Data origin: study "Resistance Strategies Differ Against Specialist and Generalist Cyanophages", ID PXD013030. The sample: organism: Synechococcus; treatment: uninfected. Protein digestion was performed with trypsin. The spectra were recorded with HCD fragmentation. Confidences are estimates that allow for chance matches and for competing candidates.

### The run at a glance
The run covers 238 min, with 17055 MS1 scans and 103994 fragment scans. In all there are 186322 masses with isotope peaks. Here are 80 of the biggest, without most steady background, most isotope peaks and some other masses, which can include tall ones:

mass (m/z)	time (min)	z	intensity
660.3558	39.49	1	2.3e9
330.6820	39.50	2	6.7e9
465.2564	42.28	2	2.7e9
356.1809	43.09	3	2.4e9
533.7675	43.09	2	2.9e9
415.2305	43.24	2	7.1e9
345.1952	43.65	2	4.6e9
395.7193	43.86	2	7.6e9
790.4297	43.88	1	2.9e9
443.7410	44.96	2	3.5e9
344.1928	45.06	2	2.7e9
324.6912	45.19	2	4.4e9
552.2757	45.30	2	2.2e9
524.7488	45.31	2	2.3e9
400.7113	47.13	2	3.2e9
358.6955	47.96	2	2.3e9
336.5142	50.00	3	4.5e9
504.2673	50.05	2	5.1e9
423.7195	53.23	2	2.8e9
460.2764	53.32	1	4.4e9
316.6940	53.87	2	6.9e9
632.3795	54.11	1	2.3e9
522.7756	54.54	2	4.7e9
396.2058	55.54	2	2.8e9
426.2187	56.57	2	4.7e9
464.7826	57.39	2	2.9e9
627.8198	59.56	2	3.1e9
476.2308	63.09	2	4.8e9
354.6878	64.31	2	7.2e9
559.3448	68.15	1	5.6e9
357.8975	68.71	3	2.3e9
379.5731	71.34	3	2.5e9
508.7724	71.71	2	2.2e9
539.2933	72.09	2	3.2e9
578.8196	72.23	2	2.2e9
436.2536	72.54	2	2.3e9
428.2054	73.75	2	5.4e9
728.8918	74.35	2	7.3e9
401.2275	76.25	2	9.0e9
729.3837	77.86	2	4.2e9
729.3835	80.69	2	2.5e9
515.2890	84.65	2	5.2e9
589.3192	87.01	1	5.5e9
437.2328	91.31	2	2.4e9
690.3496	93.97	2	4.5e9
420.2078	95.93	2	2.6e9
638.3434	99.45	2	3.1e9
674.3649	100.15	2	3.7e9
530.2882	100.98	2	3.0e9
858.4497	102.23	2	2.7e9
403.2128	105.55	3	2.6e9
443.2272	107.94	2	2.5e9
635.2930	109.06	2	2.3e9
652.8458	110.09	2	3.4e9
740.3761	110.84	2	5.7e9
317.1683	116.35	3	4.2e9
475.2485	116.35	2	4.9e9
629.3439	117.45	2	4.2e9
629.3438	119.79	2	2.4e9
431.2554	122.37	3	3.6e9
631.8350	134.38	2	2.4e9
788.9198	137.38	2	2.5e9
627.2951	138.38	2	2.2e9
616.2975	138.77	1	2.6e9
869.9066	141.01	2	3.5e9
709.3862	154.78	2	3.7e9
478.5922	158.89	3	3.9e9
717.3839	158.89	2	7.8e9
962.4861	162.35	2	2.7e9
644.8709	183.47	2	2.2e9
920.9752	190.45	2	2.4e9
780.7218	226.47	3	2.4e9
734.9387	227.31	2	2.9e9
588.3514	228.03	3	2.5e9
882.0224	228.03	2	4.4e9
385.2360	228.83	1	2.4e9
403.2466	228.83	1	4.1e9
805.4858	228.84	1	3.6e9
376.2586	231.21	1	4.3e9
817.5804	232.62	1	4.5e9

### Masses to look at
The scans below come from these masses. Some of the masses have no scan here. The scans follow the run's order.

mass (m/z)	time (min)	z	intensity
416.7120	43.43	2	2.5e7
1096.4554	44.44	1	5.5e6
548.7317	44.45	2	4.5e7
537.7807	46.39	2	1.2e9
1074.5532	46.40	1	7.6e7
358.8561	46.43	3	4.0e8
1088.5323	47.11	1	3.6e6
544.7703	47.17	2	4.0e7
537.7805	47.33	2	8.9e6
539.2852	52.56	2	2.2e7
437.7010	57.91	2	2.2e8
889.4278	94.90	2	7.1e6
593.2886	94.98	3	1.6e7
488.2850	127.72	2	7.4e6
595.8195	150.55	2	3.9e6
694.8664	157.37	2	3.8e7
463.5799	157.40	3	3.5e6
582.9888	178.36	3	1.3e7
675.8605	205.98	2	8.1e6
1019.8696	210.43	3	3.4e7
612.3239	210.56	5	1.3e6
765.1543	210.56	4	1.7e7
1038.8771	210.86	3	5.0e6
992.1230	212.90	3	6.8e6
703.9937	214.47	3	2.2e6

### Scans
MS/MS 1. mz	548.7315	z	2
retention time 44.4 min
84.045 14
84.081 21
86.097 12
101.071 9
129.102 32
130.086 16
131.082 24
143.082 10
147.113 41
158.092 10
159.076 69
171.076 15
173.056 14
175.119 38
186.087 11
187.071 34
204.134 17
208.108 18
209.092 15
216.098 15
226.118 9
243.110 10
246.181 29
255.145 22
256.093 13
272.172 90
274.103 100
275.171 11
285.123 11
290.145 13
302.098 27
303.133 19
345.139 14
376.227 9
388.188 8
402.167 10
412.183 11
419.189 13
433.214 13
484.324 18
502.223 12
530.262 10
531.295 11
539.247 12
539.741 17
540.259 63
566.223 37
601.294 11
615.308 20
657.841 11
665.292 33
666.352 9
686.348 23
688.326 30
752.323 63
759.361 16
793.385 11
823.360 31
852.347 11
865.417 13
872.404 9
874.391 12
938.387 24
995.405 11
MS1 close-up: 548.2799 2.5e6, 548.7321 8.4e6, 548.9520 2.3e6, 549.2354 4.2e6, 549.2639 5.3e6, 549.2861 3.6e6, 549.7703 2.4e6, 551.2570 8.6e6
Rank 1: TGDASVM(ox)EDR
Confidence in the match: 99%
Not ruled out: nothing close
Ion assignments: 274.103 = b(3) | 159.076 = b(2) | 752.323 = y(6) | 175.119 = y(1) | 566.223 = y(4) | 665.292 = y(5) | 823.360 = y(7) | 688.326 = y(6)-CH4SO | 131.082 = a(2) | 938.387 = y(8) | 759.361 = y(7)-CH4SO | 84.045 = immonium E-H2O | 345.139 = b(4) | 256.093 = b(3)-H2O | 419.189 = y(3) | 290.145 = y(2) | 502.223 = y(4)-CH4SO | 874.391 = y(8)-CH4SO | 601.294 = y(5)-CH4SO | 412.183 = y(7)^2+ | 995.405 = y(9) | 158.092 = y(1)-NH3

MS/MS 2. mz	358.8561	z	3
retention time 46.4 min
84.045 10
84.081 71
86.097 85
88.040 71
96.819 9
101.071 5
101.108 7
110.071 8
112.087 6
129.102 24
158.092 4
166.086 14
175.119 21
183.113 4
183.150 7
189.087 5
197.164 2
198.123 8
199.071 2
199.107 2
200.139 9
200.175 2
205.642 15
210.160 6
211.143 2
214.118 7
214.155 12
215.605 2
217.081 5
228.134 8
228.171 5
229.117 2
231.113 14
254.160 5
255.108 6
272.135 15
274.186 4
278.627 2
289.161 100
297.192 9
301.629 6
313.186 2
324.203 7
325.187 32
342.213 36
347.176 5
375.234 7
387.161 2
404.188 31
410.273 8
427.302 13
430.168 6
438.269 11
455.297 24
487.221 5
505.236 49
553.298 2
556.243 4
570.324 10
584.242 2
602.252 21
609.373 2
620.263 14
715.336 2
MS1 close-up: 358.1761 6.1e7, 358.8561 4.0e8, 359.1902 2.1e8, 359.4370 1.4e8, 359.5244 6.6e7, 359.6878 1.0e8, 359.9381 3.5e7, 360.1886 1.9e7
Rank 1: KVNIDTDNR
Confidence in the match: 99%
Not ruled out: nothing close
Ion assignments: 289.161 = y(2) | 86.097 = immonium L/I | 84.081 = immonium K-NH3 | 88.040 = immonium D | 505.236 = y(4) | 342.213 = b(3) | 325.187 = b(3)-NH3 | 404.188 = y(3) | 455.297 = b(4) | 602.252 = y(5)-H2O | 175.119 = y(1) | 272.135 = y(2)-NH3 | 620.263 = y(5) | 427.302 = a(4) | 438.269 = b(4)-NH3 | 570.324 = b(5) | 200.139 = internal NI-CO | 228.134 = internal NI | 101.108 = a(1) | 324.203 = b(3)-H2O | 214.118 = internal VN | 301.629 = y(5)-H2O^2+ | 112.087 = immonium R-NH3 | 210.160 = b(2)-H2O | 228.171 = b(2) | 487.221 = y(4)-H2O | 217.081 = internal DT | 189.087 = internal DT-CO | 158.092 = y(1)-NH3 | 229.117 = internal ID | 200.175 = a(2) | 211.143 = b(2)-NH3 | 387.161 = y(3)-NH3 | 199.071 = internal DT-H2O | 553.298 = b(5)-NH3 | 715.336 = y(6)-H2O

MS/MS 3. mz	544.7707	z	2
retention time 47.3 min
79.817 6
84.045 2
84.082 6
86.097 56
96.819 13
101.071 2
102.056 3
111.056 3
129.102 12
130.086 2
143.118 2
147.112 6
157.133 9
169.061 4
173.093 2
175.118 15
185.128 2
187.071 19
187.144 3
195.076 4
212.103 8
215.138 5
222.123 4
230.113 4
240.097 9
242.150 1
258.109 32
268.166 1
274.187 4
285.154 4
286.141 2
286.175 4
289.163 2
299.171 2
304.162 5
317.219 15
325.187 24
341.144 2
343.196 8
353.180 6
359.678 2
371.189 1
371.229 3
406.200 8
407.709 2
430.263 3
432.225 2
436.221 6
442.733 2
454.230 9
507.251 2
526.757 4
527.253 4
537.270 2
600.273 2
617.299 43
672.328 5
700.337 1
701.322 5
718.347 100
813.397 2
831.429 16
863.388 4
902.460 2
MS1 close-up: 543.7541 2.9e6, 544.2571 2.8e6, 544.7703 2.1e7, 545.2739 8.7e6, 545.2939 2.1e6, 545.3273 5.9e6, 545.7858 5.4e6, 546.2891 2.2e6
Rank 1: EGAITANQER
Confidence in the match: 99%
Not ruled out: nothing close
Ion assignments: 718.347 = y(6) | 86.097 = immonium L/I | 617.299 = y(5) | 258.109 = b(3) | 187.071 = b(2) | 831.429 = y(7) | 175.118 = y(1) | 240.097 = b(3)-H2O | 454.230 = b(5)-H2O | 157.133 = internal AI-CO | 343.196 = a(4) | 353.180 = b(4)-H2O | 304.162 = y(2) | 701.322 = y(6)-NH3 | 215.138 = internal IT | 169.061 = b(2)-H2O | 230.113 = a(3) | 286.175 = internal AIT | 187.144 = internal IT-CO | 102.056 = a(1) | 359.678 = y(6)^2+ | 84.045 = immonium E-H2O | 902.460 = y(8) | 185.128 = internal AI | 442.733 = y(8)-H2O^2+ | 407.709 = y(7)-NH3^2+ | 432.225 = y(3) | 173.093 = internal TA | 101.071 = immonium Q | 600.273 = y(5)-NH3 | 242.150 = internal GAI | 268.166 = internal AIT-H2O | 371.189 = b(4) | 700.337 = y(6)-H2O

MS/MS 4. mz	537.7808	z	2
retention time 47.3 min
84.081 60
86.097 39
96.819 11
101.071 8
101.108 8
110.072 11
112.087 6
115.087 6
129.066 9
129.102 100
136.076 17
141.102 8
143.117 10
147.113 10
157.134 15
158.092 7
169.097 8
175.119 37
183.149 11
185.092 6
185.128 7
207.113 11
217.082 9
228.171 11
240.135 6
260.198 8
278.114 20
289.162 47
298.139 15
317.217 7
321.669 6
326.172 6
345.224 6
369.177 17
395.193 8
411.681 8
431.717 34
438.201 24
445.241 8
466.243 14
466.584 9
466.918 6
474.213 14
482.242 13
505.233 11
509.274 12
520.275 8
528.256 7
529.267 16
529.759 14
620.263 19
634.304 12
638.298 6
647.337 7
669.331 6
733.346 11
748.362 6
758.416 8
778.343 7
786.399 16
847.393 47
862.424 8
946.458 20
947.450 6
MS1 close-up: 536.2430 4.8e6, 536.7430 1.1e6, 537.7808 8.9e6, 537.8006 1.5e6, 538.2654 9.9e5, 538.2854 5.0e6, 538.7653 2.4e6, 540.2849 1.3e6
Same neutral mass as scan 2, in a different charge state. The peaks in common include that scan's b(2), y(1), y(2), y(4) and y(5).
Rank 1: KVNIDTDNR
Confidence in the match: 99%
Not ruled out: nothing close
Ion assignments: 84.081 = immonium K-NH3 | 847.393 = y(7) | 289.162 = y(2) | 86.097 = immonium L/I | 175.119 = y(1) | 946.458 = y(8) | 620.263 = y(5) | 529.267 = p-NH3^2+ | 786.399 = b(7) | 505.233 = y(4) | 228.171 = b(2) | 733.346 = y(6) | 101.108 = a(1) | 158.092 = y(1)-NH3 | 112.087 = immonium R-NH3

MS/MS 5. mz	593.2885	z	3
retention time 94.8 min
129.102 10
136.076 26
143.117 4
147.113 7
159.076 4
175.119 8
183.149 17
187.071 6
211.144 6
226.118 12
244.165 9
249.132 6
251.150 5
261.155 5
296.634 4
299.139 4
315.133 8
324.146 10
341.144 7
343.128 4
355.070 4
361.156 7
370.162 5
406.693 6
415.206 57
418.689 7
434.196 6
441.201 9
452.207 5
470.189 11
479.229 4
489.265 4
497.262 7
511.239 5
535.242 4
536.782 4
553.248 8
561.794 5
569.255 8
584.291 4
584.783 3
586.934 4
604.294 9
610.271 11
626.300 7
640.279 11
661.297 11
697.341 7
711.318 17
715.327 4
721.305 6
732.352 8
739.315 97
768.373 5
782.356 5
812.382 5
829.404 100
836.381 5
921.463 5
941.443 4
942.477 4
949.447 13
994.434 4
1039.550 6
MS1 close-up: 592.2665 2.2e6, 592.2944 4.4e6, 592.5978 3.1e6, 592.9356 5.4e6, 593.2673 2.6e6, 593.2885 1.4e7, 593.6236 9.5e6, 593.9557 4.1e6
Rank 1: HWQTGEPLPQDEVNK
Confidence in the match: 99%
Not ruled out: nothing close
Ion assignments: 829.404 = y(7) | 739.315 = b(6) | 415.206 = y(7)^2+ | 711.318 = a(6) | 183.149 = internal PL-CO | 949.447 = b(8) | 226.118 = internal PQ | 610.271 = b(5) | 470.189 = internal PQDE | 129.102 = y(1)-H2O | 324.146 = b(2) | 604.294 = y(5) | 732.352 = y(6) | 553.248 = b(4) | 569.255 = internal PQDEV | 341.144 = internal PQD | 361.156 = b(6)-H2O^2+ | 147.113 = y(1) | 418.689 = b(7)^2+ | 187.071 = internal GE | 721.305 = b(6)-H2O | 1039.550 = y(9) | 434.196 = b(3)-H2O | 406.693 = y(7)-NH3^2+ | 211.144 = internal PL | 261.155 = y(2) | 452.207 = b(3) | 370.162 = b(6)^2+ | 921.463 = a(8) | 836.381 = b(7) | 812.382 = y(7)-NH3 | 715.327 = y(6)-NH3 | 942.477 = y(8) | 535.242 = b(4)-H2O | 489.265 = y(4) | 159.076 = internal TG | 296.634 = b(5)-H2O^2+

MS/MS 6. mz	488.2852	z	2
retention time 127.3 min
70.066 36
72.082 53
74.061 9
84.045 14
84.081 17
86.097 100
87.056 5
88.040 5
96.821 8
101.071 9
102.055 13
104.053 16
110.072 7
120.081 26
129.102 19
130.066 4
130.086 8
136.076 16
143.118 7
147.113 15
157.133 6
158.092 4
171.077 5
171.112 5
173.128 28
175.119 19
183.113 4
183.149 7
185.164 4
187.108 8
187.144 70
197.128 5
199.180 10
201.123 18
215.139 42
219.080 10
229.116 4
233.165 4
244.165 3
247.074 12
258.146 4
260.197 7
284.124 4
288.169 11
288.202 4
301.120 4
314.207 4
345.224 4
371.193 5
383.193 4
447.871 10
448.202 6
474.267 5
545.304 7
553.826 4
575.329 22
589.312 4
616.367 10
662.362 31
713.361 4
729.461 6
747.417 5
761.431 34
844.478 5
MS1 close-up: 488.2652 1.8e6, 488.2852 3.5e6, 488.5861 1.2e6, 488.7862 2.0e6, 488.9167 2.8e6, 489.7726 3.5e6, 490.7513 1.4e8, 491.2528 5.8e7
Rank 1: TLVSPFVGR
Confidence in the match: 95%
Not ruled out: nothing close
Ion assignments: 86.097 = immonium L/I | 187.144 = a(2) | 72.082 = immonium V | 215.139 = b(2) | 70.066 = immonium P | 761.431 = y(7) | 662.362 = y(6) | 120.081 = immonium F | 575.329 = y(5) | 175.119 = y(1) | 288.169 = y(5)^2+ | 74.061 = a(1) | 187.108 = internal VS | 197.128 = b(2)-H2O | 158.092 = y(1)-NH3 | 314.207 = b(3)

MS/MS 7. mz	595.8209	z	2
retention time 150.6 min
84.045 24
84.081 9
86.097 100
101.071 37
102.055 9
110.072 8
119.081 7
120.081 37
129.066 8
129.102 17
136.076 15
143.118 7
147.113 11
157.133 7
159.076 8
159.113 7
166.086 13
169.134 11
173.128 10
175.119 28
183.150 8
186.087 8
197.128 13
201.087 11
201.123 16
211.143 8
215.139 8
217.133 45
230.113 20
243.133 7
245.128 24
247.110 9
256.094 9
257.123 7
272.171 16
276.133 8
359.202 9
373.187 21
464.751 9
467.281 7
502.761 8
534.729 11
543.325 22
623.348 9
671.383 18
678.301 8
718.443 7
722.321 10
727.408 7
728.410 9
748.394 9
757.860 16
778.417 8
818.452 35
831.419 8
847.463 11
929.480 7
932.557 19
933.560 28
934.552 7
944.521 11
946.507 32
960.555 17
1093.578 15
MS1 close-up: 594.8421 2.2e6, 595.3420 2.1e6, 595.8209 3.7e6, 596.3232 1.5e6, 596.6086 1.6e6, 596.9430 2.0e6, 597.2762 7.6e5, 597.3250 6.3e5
Rank 1: PFQFQSALPR
Confidence in the match: 99%
Not ruled out: nothing close
Ion assignments: 86.097 = immonium L/I | 217.133 = a(2) | 101.071 = immonium Q | 120.081 = immonium F | 818.452 = y(7) | 946.507 = y(8) | 175.119 = y(1) | 245.128 = b(2) | 84.045 = immonium Q-NH3 | 543.325 = y(5) | 373.187 = b(3) | 671.383 = y(6) | 272.171 = y(2) | 1093.578 = y(9) | 464.751 = y(8)-H2O^2+ | 276.133 = internal FQ | 183.150 = internal LP-CO | 211.143 = internal LP | 159.076 = internal SA | 929.480 = y(8)-NH3

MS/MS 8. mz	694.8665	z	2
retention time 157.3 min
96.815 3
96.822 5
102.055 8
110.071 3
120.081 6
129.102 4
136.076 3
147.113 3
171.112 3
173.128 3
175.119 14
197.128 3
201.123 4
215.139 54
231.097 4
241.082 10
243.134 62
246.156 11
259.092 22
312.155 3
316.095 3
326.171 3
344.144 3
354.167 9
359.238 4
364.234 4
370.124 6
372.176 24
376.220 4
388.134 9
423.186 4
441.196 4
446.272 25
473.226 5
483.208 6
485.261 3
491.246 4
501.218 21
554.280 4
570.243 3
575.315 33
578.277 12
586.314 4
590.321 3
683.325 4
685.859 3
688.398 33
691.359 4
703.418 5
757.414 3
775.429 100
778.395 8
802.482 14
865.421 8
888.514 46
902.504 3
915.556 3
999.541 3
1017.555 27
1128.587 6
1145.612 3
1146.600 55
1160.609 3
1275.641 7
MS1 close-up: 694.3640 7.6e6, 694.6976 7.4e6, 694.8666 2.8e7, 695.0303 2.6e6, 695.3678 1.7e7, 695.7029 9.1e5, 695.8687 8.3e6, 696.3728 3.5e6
Rank 1: LEEELSLESIAR
Confidence in the match: 99%
Not ruled out: nothing close
Ion assignments: 775.429 = y(7) | 243.134 = b(2) | 1146.600 = y(10) | 215.139 = a(2) | 888.514 = y(8) | 575.315 = y(5) | 688.398 = y(6) | 1017.555 = y(9) | 446.272 = y(4) | 372.176 = b(3) | 259.092 = internal EE | 501.218 = b(4) | 175.119 = y(1) | 246.156 = y(2) | 241.082 = internal EE-H2O | 354.167 = b(3)-H2O | 388.134 = internal EEE | 102.055 = immonium E | 1275.641 = y(11) | 1128.587 = y(10)-H2O | 370.124 = internal EEE-H2O | 483.208 = b(4)-H2O | 473.226 = a(4) | 231.097 = internal EE-CO | 359.238 = y(3) | 683.325 = b(6)-H2O | 201.123 = internal LS | 173.128 = internal LS-CO | 999.541 = y(9)-H2O | 757.414 = y(7)-H2O | 685.859 = p-H2O^2+
Likely interfering peptide: LLHPELVIDDASSLSDTQK [z=3] - 147.113 = y(1) | 364.234 = b(3) | 376.220 = y(3) | 491.246 = y(4) | 578.277 = y(5) | 691.359 = y(6) | 703.418 = b(6) | 778.395 = y(7) | 802.482 = b(7) | 865.421 = y(8) | 1145.612 = b(10)

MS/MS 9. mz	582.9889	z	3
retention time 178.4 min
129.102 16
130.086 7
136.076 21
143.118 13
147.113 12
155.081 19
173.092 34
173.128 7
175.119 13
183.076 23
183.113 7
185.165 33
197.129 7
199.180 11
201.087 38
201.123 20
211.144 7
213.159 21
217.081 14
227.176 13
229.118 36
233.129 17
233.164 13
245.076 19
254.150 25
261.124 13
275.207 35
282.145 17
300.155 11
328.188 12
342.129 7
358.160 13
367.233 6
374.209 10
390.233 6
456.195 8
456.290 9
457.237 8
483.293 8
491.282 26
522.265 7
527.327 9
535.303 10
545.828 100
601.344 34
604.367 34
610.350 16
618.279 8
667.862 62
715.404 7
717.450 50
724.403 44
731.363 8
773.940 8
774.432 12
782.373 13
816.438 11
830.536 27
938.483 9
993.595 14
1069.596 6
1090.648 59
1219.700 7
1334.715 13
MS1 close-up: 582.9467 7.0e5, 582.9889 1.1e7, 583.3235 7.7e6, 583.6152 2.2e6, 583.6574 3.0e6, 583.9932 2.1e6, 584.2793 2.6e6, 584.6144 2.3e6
Rank 1: EAVLDEPYILLTDKK
Confidence in the match: 99%
Not ruled out: nothing close
Ion assignments: 545.828 = y(9)^2+ | 667.862 = y(11)^2+ | 1090.648 = y(9) | 717.450 = y(6) | 724.403 = y(12)^2+ | 201.087 = b(2) | 229.118 = internal LD | 275.207 = y(2) | 601.344 = y(10)-H2O^2+ | 173.092 = a(2) | 604.367 = y(5) | 185.165 = internal VL-CO | 830.536 = y(7) | 491.282 = y(4) | 183.076 = b(2)-H2O | 213.159 = internal VL | 136.076 = immonium Y | 201.123 = internal LD-CO | 245.076 = internal DE | 282.145 = b(3)-H2O | 233.129 = internal PY-CO | 129.102 = y(1)-H2O | 610.350 = y(10)^2+ | 217.081 = internal TD | 993.595 = y(8) | 261.124 = internal PY | 358.160 = internal LDE | 227.176 = internal IL | 1334.715 = y(11) | 147.113 = y(1) | 328.188 = internal VLD | 300.155 = b(3) | 199.180 = internal IL-CO | 374.209 = internal PYI | 773.940 = y(13)^2+ | 130.086 = y(1)-NH3 | 342.129 = internal DEP | 1219.700 = y(10) | 715.404 = y(12)-H2O^2+ | 390.233 = y(3)

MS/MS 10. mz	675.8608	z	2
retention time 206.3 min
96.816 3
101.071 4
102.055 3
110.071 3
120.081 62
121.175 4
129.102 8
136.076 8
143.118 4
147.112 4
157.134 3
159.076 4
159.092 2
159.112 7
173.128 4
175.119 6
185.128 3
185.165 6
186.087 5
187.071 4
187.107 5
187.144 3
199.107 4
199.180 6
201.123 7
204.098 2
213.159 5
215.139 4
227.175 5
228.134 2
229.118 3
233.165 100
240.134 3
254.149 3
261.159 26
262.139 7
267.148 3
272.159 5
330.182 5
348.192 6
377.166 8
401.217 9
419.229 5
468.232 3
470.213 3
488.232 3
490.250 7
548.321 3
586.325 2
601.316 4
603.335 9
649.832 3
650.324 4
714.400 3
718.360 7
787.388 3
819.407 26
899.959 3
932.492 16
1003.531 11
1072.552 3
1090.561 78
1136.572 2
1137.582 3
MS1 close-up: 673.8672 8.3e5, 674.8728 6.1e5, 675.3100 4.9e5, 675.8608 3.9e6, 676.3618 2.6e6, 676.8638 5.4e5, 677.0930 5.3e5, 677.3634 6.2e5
Rank 1: FISAITDLLDDK
Confidence in the match: 99%
Not ruled out: nothing close
Ion assignments: 233.165 = a(2) | 1090.561 = y(10) | 120.081 = immonium F | 819.407 = y(7) | 261.159 = b(2) | 932.492 = y(8) | 1003.531 = y(9) | 401.217 = b(4)-H2O | 603.335 = y(5) | 377.166 = y(3) | 129.102 = y(1)-H2O | 718.360 = y(6) | 490.250 = y(4) | 201.123 = internal IS | 262.139 = y(2) | 348.192 = b(3) | 199.180 = internal LL-CO | 419.229 = b(4) | 227.175 = internal LL | 272.159 = internal ISA | 330.182 = b(3)-H2O | 147.112 = y(1) | 215.139 = internal IT | 173.128 = internal IS-CO | 159.076 = internal SA | 229.118 = internal DL | 157.134 = internal AI-CO | 254.149 = internal ISA-H2O | 1072.552 = y(10)-H2O | 187.144 = internal IT-CO | 185.128 = internal AI

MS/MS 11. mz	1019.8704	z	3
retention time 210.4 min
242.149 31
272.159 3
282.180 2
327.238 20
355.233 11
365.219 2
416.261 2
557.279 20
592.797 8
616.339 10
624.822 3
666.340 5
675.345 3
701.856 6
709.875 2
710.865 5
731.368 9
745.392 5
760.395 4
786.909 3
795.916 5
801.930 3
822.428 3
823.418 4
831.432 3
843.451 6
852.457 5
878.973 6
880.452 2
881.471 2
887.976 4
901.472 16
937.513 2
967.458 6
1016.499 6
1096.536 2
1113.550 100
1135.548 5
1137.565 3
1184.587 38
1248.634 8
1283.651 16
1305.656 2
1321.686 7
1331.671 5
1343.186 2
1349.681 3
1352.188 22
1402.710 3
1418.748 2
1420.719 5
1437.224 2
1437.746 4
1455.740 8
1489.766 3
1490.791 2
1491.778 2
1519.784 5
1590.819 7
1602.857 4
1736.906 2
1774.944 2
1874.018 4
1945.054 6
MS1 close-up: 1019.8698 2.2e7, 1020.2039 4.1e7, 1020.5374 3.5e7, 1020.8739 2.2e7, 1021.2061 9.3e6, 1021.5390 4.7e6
Rank 1: AIGLPLFAAEGHGSPAITAVAPDGIDAEQLR
Confidence in the match: 99%
Not ruled out: nothing close
Ion assignments: 1113.550 = y(10) | 1184.587 = y(11) | 242.149 = b(3) | 1352.188 = y(27)^2+ | 557.279 = y(10)^2+ | 327.238 = a(4) | 1283.651 = y(12) | 901.472 = y(8) | 355.233 = b(4) | 616.339 = y(5) | 731.368 = y(6) | 592.797 = y(11)^2+ | 1455.740 = y(14) | 1321.686 = b(14) | 843.451 = b(18)-H2O^2+ | 878.973 = b(19)-H2O^2+ | 1016.499 = y(9) | 1945.054 = b(21) | 852.457 = b(18)^2+ | 745.392 = b(16)^2+ | 887.976 = b(19)^2+ | 1602.857 = b(17) | 1874.018 = b(20) | 801.930 = b(17)^2+ | 1489.766 = b(16) | 272.159 = internal TAV | 416.261 = y(3) | 1736.906 = y(17) | 282.180 = internal PAI | 709.875 = b(15)^2+ | 1774.944 = b(19) | 1343.186 = y(27)-H2O^2+ | 937.513 = b(20)^2+ | 1418.748 = b(15)

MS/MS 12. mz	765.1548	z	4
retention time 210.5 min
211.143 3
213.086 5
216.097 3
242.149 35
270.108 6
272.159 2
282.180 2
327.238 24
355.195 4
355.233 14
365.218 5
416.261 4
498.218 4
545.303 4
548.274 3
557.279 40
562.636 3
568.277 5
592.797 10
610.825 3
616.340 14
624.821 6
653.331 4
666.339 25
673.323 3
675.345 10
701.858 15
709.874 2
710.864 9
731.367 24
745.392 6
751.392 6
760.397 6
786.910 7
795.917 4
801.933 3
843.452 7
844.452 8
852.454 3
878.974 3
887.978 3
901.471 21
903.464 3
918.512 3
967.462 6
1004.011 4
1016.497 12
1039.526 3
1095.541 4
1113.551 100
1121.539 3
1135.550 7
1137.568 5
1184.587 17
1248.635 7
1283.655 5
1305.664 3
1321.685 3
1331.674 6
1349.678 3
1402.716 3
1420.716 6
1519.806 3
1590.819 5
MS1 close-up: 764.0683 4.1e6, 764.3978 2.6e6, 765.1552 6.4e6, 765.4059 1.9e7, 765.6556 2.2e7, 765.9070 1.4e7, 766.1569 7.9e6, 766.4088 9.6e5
Same neutral mass as scan 11, in a different charge state and at about the same time. Shared peaks include scan 11's y(6), y(8), y(9), y(10), y(10)^2+, y(11), y(11)^2+ and y(12).
Rank 1: AIGLPLFAAEGHGSPAITAVAPDGIDAEQLR
Confidence in the match: 99%
Not ruled out: nothing close
Ion assignments: 1113.551 = y(10) | 557.279 = y(10)^2+ | 242.149 = b(3) | 731.367 = y(6) | 327.238 = a(4) | 901.471 = y(8) | 1184.587 = y(11) | 616.340 = y(5) | 355.233 = b(4) | 1016.497 = y(9) | 592.797 = y(11)^2+ | 844.452 = y(7) | 843.452 = b(18)-H2O^2+ | 270.108 = internal PDG | 745.392 = b(16)^2+ | 213.086 = internal PD | 1283.655 = y(12) | 1095.541 = y(10)-H2O | 498.218 = internal PDGID | 416.261 = y(3) | 545.303 = y(4) | 878.974 = b(19)-H2O^2+ | 1321.685 = b(14) | 852.454 = b(18)^2+ | 887.978 = b(19)^2+ | 211.143 = internal LP | 548.274 = y(10)-H2O^2+ | 903.464 = y(18)-H2O^2+ | 801.933 = b(17)^2+ | 272.159 = internal TAV | 709.874 = b(15)^2+ | 282.180 = internal PAI

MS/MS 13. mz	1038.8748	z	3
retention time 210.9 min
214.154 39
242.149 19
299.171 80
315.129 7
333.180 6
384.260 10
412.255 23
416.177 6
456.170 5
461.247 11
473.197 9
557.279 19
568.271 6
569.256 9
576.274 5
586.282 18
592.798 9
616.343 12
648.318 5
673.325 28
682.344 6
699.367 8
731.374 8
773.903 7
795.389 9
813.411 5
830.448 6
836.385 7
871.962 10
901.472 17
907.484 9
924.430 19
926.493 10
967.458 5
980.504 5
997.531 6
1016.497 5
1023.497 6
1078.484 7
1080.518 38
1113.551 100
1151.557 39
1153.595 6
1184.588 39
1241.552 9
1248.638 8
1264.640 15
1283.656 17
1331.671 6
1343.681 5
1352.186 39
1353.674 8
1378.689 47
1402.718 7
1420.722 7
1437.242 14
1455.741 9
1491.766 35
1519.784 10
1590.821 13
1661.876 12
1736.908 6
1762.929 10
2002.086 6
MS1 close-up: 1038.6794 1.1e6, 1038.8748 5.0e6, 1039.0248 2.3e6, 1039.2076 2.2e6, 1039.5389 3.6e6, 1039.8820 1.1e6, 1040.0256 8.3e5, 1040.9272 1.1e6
Rank 1: (cam)-AIGLPLFAAEGHGSPAITAVAPDGIDAEQLR
Confidence in the match: 35%
Not ruled out: nothing close
Ion assignments: 1113.551 = y(10) | 299.171 = b(3) | 214.154 = a(2) | 1352.186 = y(27)^2+ | 1184.588 = y(11) | 412.255 = b(4) | 557.279 = y(10)^2+ | 242.149 = b(2) | 901.472 = y(8) | 1283.656 = y(12) | 1437.242 = y(29)^2+ | 616.343 = y(5) | 384.260 = a(4) | 871.962 = b(18)-H2O^2+ | 907.484 = b(19)-H2O^2+ | 1455.741 = y(14) | 592.798 = y(11)^2+ | 569.256 = internal PDGIDA | 773.903 = b(16)^2+ | 830.448 = b(17)^2+ | 1736.908 = y(17) | 2002.086 = b(21) | 1016.497 = y(9) | 1343.681 = y(27)-NH3^2+

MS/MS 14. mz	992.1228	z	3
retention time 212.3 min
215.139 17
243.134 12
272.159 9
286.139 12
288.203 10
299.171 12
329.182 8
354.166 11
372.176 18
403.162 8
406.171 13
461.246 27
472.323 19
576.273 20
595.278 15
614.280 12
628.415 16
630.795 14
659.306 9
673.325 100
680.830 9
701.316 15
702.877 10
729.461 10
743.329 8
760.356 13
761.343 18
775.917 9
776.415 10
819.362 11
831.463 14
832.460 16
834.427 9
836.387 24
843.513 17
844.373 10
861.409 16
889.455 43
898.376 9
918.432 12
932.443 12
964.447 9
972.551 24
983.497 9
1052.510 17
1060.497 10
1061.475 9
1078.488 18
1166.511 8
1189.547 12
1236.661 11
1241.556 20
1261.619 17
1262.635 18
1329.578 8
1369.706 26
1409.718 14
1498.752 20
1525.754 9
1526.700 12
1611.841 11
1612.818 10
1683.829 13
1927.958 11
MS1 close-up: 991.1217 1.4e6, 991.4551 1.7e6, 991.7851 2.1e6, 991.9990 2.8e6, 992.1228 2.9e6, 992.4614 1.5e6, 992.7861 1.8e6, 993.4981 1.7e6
Rank 1: C(cam)LELAIEGETYEYTTM(ox)YPEFAAQAR via the M+2 peak
Confidence in the match: 60%
Not ruled out: nothing close
Ion assignments: 889.455 = y(8) | 1052.510 = y(9) | 701.316 = y(12)^2+ | 403.162 = b(3)

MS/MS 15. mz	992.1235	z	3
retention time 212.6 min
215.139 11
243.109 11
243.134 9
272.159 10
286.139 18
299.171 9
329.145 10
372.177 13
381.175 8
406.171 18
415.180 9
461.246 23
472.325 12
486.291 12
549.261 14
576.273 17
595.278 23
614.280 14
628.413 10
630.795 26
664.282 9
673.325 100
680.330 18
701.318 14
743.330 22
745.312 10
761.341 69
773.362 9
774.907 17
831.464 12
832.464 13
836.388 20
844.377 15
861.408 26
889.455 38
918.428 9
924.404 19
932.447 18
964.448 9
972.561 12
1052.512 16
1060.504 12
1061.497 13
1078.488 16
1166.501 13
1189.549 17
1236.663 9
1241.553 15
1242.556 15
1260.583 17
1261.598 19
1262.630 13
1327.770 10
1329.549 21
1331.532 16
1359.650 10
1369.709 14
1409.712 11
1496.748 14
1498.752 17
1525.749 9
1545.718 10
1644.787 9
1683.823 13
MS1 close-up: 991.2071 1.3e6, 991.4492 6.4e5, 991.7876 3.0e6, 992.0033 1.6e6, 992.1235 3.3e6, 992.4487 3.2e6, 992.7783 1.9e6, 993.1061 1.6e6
Rank 1: C(cam)LELAIEGETYEYTTM(ox)YPEFAAQAR via the M+2 peak
Confidence in the match: 60%
Not ruled out: nothing close
Ion assignments: 889.455 = y(8) | 1261.598 = b(11)-H2O | 1052.512 = y(9) | 701.318 = y(12)^2+

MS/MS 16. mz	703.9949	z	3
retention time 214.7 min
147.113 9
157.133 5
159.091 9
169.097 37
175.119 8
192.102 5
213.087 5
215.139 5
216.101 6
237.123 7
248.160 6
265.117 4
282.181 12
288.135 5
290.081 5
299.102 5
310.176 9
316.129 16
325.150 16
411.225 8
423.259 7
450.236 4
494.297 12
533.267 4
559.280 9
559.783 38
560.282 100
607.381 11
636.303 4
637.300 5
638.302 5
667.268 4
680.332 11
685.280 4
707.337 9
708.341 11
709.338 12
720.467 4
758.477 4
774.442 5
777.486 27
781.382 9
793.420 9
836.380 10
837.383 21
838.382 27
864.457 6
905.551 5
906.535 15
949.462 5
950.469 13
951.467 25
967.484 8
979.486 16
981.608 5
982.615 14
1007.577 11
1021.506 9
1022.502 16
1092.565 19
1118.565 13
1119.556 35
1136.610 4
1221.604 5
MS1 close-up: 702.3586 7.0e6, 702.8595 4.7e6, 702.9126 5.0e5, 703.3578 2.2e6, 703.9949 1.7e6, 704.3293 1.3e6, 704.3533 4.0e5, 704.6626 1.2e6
Rank 1: YTTDGFC(cam)EETEGLLALYK
Confidence in the match: 99%
Not ruled out: nothing close
Ion assignments: 777.486 = y(7) | 906.535 = y(8) | 494.297 = y(4) | 607.381 = y(5) | 1007.577 = y(9) | 310.176 = y(2) | 147.113 = y(1) | 237.123 = a(2) | 423.259 = y(3) | 720.467 = y(6) | 265.117 = b(2) | 667.268 = b(6)-H2O | 685.280 = b(6) | 1136.610 = y(10)

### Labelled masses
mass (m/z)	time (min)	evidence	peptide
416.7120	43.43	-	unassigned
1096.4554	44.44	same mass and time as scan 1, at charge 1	TGDASVM(ox)EDR
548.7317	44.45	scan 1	TGDASVM(ox)EDR
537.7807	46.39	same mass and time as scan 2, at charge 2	KVNIDTDNR
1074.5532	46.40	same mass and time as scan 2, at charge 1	KVNIDTDNR
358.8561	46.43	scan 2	KVNIDTDNR
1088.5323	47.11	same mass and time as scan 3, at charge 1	EGAITANQER
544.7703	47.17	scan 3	EGAITANQER
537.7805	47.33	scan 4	KVNIDTDNR
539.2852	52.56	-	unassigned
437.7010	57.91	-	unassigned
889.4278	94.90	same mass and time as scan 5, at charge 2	HWQTGEPLPQDEVNK
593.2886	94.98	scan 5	HWQTGEPLPQDEVNK
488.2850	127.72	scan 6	TLVSPFVGR
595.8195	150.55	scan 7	PFQFQSALPR
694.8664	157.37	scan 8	LEEELSLESIAR
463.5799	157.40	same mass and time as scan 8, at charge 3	LEEELSLESIAR
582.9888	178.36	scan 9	EAVLDEPYILLTDKK
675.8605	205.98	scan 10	FISAITDLLDDK
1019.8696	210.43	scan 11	AIGLPLFAAEGHGSPAITAVAPDGIDAEQLR
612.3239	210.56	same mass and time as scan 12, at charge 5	AIGLPLFAAEGHGSPAITAVAPDGIDAEQLR
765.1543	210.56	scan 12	AIGLPLFAAEGHGSPAITAVAPDGIDAEQLR
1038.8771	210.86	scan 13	(cam)-AIGLPLFAAEGHGSPAITAVAPDGIDAEQLR (only a guess)
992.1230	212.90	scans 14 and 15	C(cam)LELAIEGETYEYTTM(ox)YPEFAAQAR via the M+2 peak (uncertain)
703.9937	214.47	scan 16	YTTDGFC(cam)EETEGLLALYK